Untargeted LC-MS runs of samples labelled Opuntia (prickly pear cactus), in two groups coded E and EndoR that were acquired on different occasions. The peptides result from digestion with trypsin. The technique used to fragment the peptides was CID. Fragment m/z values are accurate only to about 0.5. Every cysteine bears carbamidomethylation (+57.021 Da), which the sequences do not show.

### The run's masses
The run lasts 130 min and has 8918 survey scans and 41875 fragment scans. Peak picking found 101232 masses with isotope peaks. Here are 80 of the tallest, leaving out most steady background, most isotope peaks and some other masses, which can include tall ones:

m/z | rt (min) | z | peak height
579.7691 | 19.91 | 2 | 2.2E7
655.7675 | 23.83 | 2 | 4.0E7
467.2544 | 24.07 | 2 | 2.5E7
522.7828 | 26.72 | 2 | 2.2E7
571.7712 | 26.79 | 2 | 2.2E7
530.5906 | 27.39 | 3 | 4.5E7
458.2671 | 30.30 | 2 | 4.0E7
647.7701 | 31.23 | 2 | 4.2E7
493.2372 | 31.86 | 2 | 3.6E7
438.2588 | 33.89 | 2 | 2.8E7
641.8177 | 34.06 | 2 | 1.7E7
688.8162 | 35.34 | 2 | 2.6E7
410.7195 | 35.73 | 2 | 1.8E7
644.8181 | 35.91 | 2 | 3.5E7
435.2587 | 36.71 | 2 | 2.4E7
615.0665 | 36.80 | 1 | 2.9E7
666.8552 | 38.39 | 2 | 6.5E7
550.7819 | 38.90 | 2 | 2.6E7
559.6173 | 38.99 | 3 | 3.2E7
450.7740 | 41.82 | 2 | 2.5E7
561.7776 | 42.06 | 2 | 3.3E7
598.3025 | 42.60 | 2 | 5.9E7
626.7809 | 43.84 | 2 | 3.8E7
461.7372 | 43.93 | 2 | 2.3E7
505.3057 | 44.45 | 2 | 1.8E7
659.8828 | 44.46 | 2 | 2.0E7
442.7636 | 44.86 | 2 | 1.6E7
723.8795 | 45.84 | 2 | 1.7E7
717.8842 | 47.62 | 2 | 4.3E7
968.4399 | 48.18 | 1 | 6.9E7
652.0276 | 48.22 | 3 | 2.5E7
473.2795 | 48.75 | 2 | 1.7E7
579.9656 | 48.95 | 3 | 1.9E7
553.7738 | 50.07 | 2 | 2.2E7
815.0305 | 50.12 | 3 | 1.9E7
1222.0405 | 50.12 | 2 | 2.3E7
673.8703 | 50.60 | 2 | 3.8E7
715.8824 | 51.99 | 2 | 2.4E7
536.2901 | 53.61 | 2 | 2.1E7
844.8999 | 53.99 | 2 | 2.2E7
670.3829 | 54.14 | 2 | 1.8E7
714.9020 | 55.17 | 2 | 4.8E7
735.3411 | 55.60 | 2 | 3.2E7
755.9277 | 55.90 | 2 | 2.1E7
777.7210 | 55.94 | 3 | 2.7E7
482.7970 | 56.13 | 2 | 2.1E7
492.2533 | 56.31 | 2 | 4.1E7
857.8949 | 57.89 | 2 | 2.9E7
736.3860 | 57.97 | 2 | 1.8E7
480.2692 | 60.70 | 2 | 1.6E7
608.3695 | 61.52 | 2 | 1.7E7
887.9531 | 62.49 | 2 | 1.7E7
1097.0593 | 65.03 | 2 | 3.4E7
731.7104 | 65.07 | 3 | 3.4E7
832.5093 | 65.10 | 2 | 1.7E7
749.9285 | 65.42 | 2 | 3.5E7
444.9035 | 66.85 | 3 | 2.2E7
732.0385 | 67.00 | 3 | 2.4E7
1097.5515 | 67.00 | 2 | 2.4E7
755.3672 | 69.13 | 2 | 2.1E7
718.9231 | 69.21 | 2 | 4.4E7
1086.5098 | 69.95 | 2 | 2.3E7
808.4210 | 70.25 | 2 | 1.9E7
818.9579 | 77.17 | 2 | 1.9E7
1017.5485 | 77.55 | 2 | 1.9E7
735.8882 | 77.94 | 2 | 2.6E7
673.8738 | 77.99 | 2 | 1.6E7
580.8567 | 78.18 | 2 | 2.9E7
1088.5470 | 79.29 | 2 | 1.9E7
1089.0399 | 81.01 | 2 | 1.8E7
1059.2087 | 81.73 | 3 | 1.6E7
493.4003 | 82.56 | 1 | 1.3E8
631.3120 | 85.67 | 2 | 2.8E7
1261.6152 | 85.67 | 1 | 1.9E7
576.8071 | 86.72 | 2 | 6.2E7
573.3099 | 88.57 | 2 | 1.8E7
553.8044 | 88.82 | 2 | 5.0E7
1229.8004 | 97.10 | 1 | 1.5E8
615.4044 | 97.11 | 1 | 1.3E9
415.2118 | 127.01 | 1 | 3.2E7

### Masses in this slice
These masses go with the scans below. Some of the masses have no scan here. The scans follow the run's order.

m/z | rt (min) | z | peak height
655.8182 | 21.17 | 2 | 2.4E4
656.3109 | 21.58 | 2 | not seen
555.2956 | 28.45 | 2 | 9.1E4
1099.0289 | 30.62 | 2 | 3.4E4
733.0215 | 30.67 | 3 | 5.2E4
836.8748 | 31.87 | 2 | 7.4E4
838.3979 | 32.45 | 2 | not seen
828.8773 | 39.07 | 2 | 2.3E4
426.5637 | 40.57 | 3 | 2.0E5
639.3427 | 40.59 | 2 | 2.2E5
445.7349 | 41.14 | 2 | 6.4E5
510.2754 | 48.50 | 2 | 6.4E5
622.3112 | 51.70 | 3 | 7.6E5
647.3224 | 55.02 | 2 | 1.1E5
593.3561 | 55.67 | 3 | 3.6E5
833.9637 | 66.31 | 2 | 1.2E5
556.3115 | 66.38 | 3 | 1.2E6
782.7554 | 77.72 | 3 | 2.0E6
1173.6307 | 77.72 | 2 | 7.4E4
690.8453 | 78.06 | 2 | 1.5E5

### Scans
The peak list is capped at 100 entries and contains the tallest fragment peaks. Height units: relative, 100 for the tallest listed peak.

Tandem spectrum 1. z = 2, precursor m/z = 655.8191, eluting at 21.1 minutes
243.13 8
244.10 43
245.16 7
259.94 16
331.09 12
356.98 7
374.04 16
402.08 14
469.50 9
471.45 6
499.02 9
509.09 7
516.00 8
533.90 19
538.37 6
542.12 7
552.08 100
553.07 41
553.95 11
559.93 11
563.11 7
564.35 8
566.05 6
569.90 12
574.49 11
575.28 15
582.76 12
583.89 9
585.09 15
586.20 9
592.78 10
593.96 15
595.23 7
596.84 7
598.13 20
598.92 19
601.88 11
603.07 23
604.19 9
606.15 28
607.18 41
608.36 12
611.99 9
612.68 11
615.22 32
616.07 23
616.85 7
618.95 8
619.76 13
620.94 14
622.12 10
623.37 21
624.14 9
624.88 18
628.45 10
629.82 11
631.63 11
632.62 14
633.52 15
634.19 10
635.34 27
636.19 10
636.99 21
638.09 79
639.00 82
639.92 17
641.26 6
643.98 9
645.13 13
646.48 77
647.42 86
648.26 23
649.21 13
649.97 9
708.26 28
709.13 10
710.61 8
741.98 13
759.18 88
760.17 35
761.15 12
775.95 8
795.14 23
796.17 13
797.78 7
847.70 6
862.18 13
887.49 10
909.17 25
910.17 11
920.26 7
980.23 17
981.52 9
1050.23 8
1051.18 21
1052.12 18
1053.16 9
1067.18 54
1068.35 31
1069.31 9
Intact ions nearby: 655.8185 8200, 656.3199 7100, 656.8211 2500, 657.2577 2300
Peak identities: y2 +PQ 244.10 | y5 +PPN 552.08 | y6 +R 708.26 | y7 +S 795.14 | y8 +N 909.17 | y9 +A 980.23 | y10 +A 1051.18 | b2 +VC 259.94 | b3 +A 331.09 | b4 +A 402.08 | b5 +N 516.00 | b6 +S 603.07 | b7 +R 759.18 | b10 +PPN 1067.18 | b5-NH3 499.02 | b6-H2O 585.09 | b10-NH3 1050.23 | a4 374.04 | precursor-H2O++ 646.48 | y5 iso1 553.07 | b6 iso1 604.19 | y6 iso1 709.13 | b7 iso1 760.17 | y7 iso1 796.17 | y8 iso1 910.17 | y10 iso1 1052.12 | b10 iso1 1068.35
Top hit: VCAANSRPPNPQ
Confidence: 0.99

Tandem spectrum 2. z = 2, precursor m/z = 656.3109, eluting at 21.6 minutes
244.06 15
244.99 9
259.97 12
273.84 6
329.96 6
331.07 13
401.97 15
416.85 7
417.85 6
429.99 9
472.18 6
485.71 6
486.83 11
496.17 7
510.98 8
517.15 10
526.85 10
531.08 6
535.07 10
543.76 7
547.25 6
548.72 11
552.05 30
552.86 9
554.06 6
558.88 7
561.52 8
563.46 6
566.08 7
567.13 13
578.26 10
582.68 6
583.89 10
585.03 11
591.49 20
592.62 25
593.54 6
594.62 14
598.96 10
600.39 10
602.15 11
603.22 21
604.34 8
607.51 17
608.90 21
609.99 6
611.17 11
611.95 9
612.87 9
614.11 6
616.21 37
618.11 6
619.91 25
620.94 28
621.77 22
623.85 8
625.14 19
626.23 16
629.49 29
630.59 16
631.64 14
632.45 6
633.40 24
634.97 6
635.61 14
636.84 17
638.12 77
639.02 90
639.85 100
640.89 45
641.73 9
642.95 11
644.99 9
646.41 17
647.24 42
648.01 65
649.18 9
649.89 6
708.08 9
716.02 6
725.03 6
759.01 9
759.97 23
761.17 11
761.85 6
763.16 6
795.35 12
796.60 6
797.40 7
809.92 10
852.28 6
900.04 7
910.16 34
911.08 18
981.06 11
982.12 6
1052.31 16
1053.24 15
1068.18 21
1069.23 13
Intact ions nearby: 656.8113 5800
Compared with scan 1, the neutral mass is about 0.98 Da heavier. Shared peaks include that scan's b2, b3, b4, y2, y5, y6 and y7.
Peak identities: y2 +PQ 244.06 | y5 +PPN 552.05 | y6 +R 708.08 | y7 +S 795.35 | y8 +N(+0.98) 910.16 | y9 +A 981.06 | y10 +A 1052.31 | b2 +VC 259.97 | b3 +A 331.07 | b4 +A 401.97 | b5 +N(+0.98) 517.15 | b7 +SR 759.97 | b10 +PPN 1068.18 | precursor-H2O++ 647.24 | precursor-NH3++ 648.01 | y5 iso1 552.86 | b7 iso1 761.17 | y8 iso1 911.08 | y9 iso1 982.12 | b10 iso1 1069.23
Top hit: VCAAN(+0.98)SRPPNPQ
Confidence: 0.90

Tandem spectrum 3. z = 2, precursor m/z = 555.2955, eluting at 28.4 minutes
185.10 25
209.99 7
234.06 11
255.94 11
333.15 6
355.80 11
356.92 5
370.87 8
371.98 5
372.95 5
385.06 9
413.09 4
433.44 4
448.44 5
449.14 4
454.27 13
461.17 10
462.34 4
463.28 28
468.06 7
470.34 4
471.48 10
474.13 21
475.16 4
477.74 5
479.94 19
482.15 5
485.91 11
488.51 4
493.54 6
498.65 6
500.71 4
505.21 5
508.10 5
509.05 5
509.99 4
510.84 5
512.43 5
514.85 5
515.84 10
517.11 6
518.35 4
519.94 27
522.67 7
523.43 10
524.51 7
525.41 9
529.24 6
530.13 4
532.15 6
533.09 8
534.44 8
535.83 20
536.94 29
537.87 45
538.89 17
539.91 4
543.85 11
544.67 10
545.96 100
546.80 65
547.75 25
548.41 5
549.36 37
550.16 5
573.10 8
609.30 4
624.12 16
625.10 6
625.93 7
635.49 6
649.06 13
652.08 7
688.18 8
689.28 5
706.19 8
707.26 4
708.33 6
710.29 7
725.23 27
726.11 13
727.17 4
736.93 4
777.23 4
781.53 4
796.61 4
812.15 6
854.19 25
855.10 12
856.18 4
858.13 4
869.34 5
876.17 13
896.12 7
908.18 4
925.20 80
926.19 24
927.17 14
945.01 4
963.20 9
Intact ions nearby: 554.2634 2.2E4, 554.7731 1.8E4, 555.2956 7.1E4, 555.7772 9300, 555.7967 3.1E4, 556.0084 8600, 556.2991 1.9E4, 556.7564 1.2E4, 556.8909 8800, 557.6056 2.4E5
Peak identities: y2 +SK 234.06 | y3 +V 333.15 | y4 +Q 461.17 | y5 +Y 624.12 | y6 +T 725.23 | y7 +E 854.19 | y8 +A 925.20 | y8++ 463.28 | b2 +AL 185.10 | b3 +A 255.94 | b4 +E 385.06 | b5 +T 485.91 | b6 +Y 649.06 | b7 +Q 777.23 | b8 +V 876.17 | b9 +S 963.20 | b5-H2O 468.06 | b8-H2O 858.13 | precursor-H2O++ 545.96 | y4 iso1 462.34 | y5 iso1 625.10 | y6 iso1 726.11 | y7 iso1 855.10 | y8 iso1 926.19
Top hit: ALAETYQVSK
Confidence: 0.99

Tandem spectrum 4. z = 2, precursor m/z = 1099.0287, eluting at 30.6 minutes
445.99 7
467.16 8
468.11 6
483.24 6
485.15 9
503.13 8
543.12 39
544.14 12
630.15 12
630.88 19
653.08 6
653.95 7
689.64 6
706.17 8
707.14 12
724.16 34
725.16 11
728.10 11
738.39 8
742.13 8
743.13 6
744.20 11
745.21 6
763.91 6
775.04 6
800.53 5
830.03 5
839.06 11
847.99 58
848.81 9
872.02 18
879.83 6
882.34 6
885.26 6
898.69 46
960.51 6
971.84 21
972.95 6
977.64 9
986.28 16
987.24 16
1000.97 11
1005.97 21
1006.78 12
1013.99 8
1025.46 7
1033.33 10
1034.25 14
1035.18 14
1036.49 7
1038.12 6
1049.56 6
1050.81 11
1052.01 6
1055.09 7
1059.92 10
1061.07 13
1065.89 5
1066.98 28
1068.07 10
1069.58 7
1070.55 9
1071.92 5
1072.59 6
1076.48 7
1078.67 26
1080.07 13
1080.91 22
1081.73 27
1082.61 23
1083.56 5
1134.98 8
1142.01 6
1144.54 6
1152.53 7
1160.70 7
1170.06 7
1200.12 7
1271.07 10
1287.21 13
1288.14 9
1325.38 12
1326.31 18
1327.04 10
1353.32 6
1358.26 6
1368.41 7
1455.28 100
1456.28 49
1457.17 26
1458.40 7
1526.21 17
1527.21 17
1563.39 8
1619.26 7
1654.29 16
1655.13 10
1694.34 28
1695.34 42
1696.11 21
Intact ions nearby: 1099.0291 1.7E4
Peak identities: y4 445.99 | y5 +P 543.12 | y6 +S 630.15 | y7 +N 744.20 | y8 +Q 872.02 | y9 +N 986.28 | y11 +VD 1200.12 | y12 +S 1287.21 | y13 +A 1358.26 | y14 +P 1455.28 | y14++ 728.10 | y17 +PAA 1694.34 | y17++ 847.99 | y18++ +T 898.69 | y21++ +GSA 1005.97 | b9 742.13 | b10 +P 839.06 | b15 1325.38 | b18 +QNS 1654.29 | b8-H2O 653.08 | b9-H2O 724.16 | y5 iso1 544.14 | b9-H2O iso1 725.16 | y7 iso1 745.21 | y12 iso1 1288.14 | y14 iso1 1456.28 | b18 iso1 1655.13
Top hit: SVGSATPAAPASVDNQNSPPSSR
Confidence: 0.99

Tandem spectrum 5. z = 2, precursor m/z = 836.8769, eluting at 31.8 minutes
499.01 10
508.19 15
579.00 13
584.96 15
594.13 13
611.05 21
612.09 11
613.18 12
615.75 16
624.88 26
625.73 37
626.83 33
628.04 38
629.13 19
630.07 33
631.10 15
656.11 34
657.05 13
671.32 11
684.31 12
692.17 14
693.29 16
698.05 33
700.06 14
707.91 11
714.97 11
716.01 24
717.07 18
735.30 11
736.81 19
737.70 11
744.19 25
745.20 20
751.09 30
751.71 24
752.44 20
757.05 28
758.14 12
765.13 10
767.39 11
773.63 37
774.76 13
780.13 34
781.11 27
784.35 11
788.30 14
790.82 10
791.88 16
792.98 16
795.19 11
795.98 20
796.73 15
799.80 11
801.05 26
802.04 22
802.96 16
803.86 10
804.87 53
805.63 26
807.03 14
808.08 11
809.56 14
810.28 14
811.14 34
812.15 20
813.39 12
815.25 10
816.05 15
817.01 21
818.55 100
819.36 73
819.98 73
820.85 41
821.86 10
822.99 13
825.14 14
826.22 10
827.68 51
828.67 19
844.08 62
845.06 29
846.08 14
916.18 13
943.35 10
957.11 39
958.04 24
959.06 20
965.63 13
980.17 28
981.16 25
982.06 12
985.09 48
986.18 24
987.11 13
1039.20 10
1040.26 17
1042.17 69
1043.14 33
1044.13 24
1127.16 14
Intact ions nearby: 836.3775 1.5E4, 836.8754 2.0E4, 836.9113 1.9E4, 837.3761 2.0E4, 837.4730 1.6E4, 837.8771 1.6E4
Peak identities: y5 656.11 | y6 +T 757.05 | y7 +S 844.08 | y8 +I 957.11 | b7 716.01 | b9 +IS 916.18 | b6-H2O 584.96 | precursor-H2O++ 827.68 | y5 iso1 657.05 | y6 iso1 758.14 | y7 iso1 845.06 | y8 iso1 958.04
Top hit: EASEEGLISTSQM(+15.99)M(+15.99)K
Confidence: 0.90

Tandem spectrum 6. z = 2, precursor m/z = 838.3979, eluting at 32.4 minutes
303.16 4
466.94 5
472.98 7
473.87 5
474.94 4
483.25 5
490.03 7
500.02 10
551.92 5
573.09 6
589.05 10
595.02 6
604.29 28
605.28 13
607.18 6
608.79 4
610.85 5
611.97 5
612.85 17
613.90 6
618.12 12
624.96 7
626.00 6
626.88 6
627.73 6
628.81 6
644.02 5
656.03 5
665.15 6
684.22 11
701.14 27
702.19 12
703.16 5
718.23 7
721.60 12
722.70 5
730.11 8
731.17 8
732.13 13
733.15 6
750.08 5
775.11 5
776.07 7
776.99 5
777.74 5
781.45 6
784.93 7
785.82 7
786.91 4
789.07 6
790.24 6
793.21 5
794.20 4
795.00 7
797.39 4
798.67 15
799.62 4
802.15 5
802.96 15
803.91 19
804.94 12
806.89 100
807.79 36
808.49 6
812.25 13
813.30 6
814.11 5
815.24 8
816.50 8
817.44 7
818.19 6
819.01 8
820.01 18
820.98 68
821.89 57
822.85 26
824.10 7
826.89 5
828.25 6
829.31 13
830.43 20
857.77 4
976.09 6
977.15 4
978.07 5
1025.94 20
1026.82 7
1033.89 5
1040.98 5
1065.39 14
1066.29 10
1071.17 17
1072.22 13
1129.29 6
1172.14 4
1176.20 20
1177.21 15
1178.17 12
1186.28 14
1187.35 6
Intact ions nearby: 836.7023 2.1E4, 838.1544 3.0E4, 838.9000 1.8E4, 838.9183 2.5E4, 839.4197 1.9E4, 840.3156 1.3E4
Peak identities: y5 618.12 | y10++ 589.05 | b5 500.02 | b5-NH3 483.25 | b7-H2O 684.22 | precursor-H2O++ 829.31
Top hit: NTANVSDENIQESVR
Confidence: 0.90

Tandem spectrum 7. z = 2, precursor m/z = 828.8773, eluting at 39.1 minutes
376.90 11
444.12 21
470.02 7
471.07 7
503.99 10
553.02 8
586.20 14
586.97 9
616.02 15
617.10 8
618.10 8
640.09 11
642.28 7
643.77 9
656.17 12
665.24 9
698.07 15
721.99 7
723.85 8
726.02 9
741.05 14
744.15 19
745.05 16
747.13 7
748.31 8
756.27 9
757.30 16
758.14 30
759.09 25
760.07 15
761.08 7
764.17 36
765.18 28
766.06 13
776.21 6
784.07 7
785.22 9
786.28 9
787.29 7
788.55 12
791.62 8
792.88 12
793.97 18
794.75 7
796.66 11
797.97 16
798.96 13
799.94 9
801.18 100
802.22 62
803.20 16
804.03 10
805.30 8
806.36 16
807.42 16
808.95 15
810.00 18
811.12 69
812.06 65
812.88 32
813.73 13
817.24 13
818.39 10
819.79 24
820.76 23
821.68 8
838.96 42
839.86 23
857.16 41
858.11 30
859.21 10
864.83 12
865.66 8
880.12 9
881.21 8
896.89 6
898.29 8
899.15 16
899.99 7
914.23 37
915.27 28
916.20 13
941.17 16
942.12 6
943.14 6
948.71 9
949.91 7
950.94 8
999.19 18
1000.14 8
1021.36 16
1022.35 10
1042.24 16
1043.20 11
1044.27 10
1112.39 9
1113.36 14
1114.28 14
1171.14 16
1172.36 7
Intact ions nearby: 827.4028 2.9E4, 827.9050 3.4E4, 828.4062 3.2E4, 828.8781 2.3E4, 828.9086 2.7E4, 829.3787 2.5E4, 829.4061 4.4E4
Peak identities: y5 640.09 | y14++ 764.17 | b9-H2O 898.29 | precursor-H2O++ 819.79
Top hit: EASEEGLISTSQM(+15.99)MK
Confidence: 0.50
Alternatives: EASEEGLISTSQMM(+15.99)K, 0.40

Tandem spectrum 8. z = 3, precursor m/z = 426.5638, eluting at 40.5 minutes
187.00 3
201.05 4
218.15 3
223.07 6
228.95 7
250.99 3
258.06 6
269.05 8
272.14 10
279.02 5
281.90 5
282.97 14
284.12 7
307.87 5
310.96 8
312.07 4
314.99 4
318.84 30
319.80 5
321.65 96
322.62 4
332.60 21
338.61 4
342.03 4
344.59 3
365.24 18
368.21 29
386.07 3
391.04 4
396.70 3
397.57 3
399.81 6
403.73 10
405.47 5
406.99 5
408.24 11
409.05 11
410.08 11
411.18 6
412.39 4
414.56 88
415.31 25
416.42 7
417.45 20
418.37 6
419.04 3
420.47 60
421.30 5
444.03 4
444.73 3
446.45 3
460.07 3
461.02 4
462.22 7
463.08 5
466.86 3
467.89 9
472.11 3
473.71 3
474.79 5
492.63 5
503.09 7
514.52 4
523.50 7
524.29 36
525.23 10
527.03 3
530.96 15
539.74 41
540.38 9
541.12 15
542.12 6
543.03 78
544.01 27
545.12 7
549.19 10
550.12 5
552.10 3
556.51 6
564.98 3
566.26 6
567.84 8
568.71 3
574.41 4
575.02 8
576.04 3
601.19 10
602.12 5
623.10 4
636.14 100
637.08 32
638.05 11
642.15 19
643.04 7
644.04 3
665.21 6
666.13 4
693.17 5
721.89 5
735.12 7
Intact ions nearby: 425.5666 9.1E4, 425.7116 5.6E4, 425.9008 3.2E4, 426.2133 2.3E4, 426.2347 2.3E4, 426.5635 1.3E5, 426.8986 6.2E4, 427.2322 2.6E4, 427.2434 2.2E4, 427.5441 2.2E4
Peak identities: y4 462.22 | y5 +S 549.19 | y6 +S 636.14 | y6++ 318.84 | y7++ +V 368.21 | y8++ +V 417.45 | y10++ +ED 539.74 | y11++ +A 575.02 | b5 543.03 | b5++ 272.14 | b6 +V 642.15 | b6++ 321.65 | b7++ +S 365.24 | b3-H2O 310.96 | precursor-H2O+++ 420.47 | b5 iso1 544.01 | y6 iso1 637.08 | b6 iso1 643.04
Top hit: KAEDVVSSMLAK
Confidence: 0.99

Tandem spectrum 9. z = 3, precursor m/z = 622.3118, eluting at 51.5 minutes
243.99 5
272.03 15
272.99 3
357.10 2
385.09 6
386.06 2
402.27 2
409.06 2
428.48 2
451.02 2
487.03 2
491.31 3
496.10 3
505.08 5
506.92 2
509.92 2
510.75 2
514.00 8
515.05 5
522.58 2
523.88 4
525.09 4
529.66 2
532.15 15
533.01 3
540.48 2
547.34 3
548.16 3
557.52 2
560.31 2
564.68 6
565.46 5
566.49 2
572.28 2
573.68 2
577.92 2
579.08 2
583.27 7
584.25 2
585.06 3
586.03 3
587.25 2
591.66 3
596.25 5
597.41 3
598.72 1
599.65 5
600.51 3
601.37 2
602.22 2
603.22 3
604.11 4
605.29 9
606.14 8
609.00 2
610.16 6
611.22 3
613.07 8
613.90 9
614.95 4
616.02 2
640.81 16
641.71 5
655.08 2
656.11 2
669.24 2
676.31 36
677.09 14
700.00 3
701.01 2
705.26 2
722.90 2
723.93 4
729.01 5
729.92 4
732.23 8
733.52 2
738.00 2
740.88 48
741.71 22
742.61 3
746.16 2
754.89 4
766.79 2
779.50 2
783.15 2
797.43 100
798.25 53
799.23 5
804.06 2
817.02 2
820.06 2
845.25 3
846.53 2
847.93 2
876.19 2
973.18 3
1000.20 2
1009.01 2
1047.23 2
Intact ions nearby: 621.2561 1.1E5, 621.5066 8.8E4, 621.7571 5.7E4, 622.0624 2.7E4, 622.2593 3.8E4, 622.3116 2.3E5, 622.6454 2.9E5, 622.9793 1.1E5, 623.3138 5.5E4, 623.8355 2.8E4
Peak identities: y9++ 583.27 | y10++ +D 640.81 | y11++ +A 676.31 | y12++ +E 740.88 | y13++ +L 797.43 | y13+++ 532.15 | b3 +DGV 272.03 | b4 +L 385.09 | b5 +E 514.00 | b6 +A 585.06 | b4 iso1 386.06
Top hit: DGVLEADRPEQGFYIR
Confidence: 0.99

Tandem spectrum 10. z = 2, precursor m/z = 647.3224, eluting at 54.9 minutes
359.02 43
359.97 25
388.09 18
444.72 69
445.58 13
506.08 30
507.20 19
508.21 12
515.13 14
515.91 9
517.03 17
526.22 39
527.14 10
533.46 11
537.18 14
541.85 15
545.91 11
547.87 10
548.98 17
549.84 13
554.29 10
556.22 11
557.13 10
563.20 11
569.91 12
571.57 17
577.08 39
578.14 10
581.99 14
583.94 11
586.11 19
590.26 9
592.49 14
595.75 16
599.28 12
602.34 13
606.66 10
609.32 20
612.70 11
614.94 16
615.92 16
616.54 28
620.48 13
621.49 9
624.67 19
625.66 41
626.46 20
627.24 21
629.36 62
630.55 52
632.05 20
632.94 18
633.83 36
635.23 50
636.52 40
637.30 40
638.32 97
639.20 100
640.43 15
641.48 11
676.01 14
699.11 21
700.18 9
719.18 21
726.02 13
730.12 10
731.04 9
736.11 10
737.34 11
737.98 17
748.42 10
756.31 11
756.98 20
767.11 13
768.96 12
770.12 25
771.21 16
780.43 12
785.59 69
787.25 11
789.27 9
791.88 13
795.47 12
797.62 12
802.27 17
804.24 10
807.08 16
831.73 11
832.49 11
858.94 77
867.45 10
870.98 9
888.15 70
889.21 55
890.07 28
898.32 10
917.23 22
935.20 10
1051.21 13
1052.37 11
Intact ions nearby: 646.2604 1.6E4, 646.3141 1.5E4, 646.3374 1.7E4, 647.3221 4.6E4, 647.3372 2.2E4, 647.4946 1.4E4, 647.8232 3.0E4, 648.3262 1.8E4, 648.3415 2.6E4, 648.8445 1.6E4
Peak identities: y3 +PDK 359.02 | y4 +F 506.08 | y5 +A 577.08 | y8 +PDV 888.15 | y8++ 444.72 | y9 +Y 1051.21 | y9++ 526.22 | b8 935.20 | b3-H2O 388.09 | precursor-H2O++ 638.32 | y5 iso1 578.14 | y9 iso1 1052.37
Top hit: ELYPDVAFPDK
Confidence: 0.85

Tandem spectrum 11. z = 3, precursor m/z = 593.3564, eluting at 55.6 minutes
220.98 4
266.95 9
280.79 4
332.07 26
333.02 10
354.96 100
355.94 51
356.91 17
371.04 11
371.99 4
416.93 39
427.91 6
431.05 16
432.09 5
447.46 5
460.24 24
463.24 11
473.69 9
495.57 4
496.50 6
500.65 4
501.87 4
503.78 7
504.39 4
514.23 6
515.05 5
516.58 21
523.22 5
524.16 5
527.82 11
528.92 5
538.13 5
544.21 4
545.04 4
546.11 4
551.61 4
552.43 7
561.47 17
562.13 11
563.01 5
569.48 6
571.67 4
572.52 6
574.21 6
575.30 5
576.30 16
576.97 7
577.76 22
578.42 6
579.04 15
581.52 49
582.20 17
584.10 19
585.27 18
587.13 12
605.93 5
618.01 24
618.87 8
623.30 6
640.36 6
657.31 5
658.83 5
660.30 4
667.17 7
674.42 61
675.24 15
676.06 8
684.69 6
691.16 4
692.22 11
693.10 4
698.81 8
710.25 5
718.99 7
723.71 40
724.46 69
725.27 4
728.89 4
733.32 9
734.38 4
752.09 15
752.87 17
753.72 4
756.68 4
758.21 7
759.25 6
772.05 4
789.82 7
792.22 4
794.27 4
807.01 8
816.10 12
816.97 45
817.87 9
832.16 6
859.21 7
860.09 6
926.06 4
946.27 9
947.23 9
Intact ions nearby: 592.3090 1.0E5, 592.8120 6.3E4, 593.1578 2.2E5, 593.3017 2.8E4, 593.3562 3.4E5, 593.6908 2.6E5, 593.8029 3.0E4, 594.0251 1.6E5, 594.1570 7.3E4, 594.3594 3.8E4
Peak identities: y3 +GQK 332.07 | y4 +V 431.05 | y5 +L 544.21 | y6 +L 657.31 | y9 +SSD 946.27 | y9++ 473.69 | b7 733.32 | b8++ +V 416.93 | b9++ +S 460.24 | b11++ +SD 561.47 | b12++ +L 618.01 | b13++ +L 674.42 | b14++ +V 723.71 | b15++ +G 752.87 | b16++ +Q 816.97 | b4-NH3 463.24 | y4 iso1 432.09 | b7 iso1 734.38
Top hit: LRPIPVGVSSDLLVGQK
Confidence: 0.99

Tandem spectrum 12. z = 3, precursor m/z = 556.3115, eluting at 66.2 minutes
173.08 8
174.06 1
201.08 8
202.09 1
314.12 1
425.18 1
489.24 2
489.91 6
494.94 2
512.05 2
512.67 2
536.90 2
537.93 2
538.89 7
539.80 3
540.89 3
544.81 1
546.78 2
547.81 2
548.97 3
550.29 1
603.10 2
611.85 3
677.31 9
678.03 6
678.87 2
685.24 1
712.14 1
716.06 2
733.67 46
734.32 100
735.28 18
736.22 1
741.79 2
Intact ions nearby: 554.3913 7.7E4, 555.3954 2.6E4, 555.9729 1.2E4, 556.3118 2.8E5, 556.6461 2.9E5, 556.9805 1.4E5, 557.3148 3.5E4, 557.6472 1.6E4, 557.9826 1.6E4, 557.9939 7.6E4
Peak identities: y10++ 547.81 | y11++ +Q 611.85 | y13++ +IM 734.32 | y13+++ 489.91 | b2 +TV 201.08 | y10-H2O++ 538.89 | a2 173.08 | y12++ or y6-NH3 677.31
Top hit: TVIMQSIISDVVHPK
Confidence: 0.90

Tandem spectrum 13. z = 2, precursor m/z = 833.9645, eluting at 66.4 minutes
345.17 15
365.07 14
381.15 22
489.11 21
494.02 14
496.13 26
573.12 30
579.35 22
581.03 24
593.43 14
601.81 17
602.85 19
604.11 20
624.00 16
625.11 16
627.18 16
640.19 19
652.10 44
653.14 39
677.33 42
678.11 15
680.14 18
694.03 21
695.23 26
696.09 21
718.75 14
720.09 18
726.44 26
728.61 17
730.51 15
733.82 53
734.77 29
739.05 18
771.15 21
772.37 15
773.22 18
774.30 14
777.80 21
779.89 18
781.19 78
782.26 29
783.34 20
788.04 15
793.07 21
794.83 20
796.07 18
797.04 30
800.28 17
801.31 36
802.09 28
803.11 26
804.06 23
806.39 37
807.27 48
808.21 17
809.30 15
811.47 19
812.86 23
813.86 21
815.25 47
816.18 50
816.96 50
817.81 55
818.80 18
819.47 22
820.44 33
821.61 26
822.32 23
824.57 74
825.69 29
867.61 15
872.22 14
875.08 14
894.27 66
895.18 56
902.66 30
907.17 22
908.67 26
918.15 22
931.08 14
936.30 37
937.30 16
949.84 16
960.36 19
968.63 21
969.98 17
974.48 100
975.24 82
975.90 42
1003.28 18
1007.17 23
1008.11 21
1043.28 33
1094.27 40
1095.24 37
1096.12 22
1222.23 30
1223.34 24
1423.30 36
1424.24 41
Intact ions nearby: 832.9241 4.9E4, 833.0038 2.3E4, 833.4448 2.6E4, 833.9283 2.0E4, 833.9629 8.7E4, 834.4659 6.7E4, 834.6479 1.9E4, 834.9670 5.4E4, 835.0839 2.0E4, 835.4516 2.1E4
Peak identities: y3 +HPK 381.15 | y5 +VV 579.35 | y6 +D 694.03 | y7 +S 781.19 | y8 +I 894.27 | y10 +SI 1094.27 | y12++ +MQ 677.33 | y13++ +I 733.82 | b5 573.12 | b7 +SI 773.22 | precursor-H2O++ 824.57 | y7 iso1 782.26
Top hit: TVIMQSIISDVVHPK
Confidence: 0.99

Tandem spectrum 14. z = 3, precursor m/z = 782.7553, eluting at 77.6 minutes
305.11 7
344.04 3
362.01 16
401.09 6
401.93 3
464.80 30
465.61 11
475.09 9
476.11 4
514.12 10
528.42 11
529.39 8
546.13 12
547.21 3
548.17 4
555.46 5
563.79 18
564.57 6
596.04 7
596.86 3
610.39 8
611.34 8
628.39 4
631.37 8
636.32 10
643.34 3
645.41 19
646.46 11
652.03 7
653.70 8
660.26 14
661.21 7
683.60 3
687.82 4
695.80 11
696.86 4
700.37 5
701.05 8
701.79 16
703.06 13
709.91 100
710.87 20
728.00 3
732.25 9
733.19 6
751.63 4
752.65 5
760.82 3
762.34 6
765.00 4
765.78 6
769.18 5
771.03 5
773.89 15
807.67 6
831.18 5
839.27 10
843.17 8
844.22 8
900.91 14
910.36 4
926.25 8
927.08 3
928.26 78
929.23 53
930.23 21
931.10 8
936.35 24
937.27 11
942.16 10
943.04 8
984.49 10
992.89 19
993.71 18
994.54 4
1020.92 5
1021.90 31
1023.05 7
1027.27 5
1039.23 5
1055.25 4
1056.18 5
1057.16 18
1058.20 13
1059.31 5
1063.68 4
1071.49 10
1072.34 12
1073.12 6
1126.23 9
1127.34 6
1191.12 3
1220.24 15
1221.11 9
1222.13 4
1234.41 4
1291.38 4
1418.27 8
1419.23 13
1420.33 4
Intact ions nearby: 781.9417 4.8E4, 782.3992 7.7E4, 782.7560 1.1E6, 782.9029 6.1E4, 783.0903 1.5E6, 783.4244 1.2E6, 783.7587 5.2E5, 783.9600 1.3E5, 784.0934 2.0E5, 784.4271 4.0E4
Peak identities: y3 +TGK 305.11 | y4 +G 362.01 | y5 +I 475.09 | y6 +A 546.13 | y7 +W 732.25 | y8 +V 831.18 | y9 +P 928.26 | y9++ 464.80 | y11 +YE 1220.24 | y12 +A 1291.38 | y13++ +I 703.06 | b7 843.17 | b8 +V 942.16 | b9 +I 1055.25 | b10++ +A 563.79 | b11++ +Y 645.41 | b12++ +E 709.91 | b16++ 936.35 | b17++ +I 992.89 | b18++ +G 1021.90 | b19++ +T 1072.34 | y4-H2O 344.04 | y9-H2O 910.36 | b11-H2O++ 636.32 | y6 iso1 547.21 | y9 iso1 929.23 | y11 iso1 1221.11
Top hit: VKDWTNVVIAYEPVWAIGTGK
Confidence: 0.95

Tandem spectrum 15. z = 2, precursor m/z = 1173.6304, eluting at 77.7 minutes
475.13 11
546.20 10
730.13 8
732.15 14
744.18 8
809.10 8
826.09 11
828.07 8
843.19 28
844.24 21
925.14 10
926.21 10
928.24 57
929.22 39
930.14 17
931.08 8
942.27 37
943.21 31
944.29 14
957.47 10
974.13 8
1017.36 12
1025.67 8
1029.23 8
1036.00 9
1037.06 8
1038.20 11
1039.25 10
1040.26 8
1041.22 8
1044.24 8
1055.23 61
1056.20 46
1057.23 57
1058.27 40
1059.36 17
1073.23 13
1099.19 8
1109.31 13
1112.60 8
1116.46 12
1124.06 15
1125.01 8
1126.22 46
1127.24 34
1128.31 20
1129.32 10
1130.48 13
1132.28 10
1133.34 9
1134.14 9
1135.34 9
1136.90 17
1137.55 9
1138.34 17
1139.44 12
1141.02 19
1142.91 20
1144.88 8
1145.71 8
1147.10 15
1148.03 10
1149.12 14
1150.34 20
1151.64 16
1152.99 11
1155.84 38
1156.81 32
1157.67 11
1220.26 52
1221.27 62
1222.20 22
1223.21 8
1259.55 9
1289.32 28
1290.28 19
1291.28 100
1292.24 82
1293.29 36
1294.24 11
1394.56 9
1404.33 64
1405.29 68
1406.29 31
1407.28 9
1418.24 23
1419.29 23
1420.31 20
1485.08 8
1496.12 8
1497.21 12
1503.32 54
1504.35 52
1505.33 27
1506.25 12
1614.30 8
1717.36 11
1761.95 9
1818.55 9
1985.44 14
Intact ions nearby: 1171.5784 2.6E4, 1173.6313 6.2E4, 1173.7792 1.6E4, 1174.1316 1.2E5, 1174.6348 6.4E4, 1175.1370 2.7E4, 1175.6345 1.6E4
Same neutral mass as scan 14, in a different charge state and at about the same time. The peaks in common include scan 14's b8, b9, y5, y6, y7, y9, y11 and y12.
Peak identities: y5 475.13 | y6 +A 546.20 | y7 +W 732.15 | y9 +PV 928.24 | y10 +E 1057.23 | y11 +Y 1220.26 | y12 +A 1291.28 | y13 +I 1404.33 | y20++ 1124.06 | b6 744.18 | b7 +V 843.19 | b8 +V 942.27 | b9 +I 1055.23 | b10 +A 1126.22 | b11 +Y 1289.32 | b12 +E 1418.24 | b7-NH3 826.09 | b8-NH3 925.14 | b9-NH3 1038.20 | b10-NH3 1109.31 | y9 iso1 929.22 | b9 iso1 1056.20 | y10 iso1 1058.27 | b10 iso1 1127.24 | b11 iso1 1290.28 | y12 iso1 1292.24 | y13 iso1 1405.29 | b12 iso1 1419.29
Top hit: VKDWTNVVIAYEPVWAIGTGK
Confidence: 0.99

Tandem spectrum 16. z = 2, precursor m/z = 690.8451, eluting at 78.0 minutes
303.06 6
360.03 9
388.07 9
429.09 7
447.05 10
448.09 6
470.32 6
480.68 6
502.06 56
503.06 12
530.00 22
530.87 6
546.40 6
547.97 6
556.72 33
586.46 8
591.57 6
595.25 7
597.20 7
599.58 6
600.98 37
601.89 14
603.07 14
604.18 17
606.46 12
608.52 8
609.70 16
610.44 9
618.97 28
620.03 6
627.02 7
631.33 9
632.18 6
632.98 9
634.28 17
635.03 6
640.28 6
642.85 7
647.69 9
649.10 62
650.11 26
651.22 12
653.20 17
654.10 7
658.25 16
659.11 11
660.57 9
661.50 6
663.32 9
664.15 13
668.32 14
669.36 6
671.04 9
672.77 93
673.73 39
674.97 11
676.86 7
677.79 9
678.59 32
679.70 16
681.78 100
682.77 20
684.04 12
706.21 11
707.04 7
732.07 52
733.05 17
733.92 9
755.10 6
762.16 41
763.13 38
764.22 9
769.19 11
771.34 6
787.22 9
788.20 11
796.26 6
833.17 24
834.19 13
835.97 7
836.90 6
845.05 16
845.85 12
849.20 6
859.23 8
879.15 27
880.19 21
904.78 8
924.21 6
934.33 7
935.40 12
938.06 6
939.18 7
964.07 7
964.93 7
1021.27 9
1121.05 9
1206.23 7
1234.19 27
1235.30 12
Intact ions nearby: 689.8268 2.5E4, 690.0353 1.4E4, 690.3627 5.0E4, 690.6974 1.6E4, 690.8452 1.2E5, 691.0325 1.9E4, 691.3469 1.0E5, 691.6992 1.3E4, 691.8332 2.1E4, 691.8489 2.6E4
Peak identities: y3 +QLK 388.07 | y4 +N 502.06 | y5 +F 649.10 | y6 +L 762.16 | y7 +A 833.17 | y8 +T 934.33 | y9 +S 1021.27 | y11++ +DA 604.18 | b3 +(+42.01)-MDA 360.03 | b4 +S 447.05 | b5 +T 547.97 | b6 +A 618.97 | b7 +L 732.07 | b8 +F 879.15 | b11 +NQL 1234.19 | b5-H2O 530.00 | b6-H2O 600.98 | precursor-H2O++ 681.78 | y4 iso1 503.06 | b5-H2O iso1 530.87 | b6-H2O iso1 601.89 | b6 iso1 620.03 | y5 iso1 650.11 | b7 iso1 733.05 | y7 iso1 834.19 | b11 iso1 1235.30
Top hit: (+42.01)-MDASTALFNQLK
Confidence: 0.99

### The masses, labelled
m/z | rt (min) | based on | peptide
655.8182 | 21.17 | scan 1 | VCAANSRPPNPQ
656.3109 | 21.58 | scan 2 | VCAAN(+0.98)SRPPNPQ
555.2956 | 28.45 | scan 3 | ALAETYQVSK
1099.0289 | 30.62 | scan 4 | SVGSATPAAPASVDNQNSPPSSR
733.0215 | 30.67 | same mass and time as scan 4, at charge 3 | SVGSATPAAPASVDNQNSPPSSR
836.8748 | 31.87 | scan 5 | EASEEGLISTSQM(+15.99)M(+15.99)K
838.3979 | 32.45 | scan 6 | NTANVSDENIQESVR
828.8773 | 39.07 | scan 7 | EASEEGLISTSQM(+15.99)MK (site uncertain)
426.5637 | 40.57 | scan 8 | KAEDVVSSMLAK
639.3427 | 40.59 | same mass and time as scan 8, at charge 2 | KAEDVVSSMLAK
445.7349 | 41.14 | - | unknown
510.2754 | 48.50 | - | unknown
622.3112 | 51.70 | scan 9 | DGVLEADRPEQGFYIR
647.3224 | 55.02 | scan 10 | ELYPDVAFPDK
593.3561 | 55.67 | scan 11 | LRPIPVGVSSDLLVGQK
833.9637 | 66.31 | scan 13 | TVIMQSIISDVVHPK
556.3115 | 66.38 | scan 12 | TVIMQSIISDVVHPK
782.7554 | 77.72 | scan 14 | VKDWTNVVIAYEPVWAIGTGK
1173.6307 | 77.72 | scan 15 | VKDWTNVVIAYEPVWAIGTGK
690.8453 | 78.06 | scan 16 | (+42.01)-MDASTALFNQLK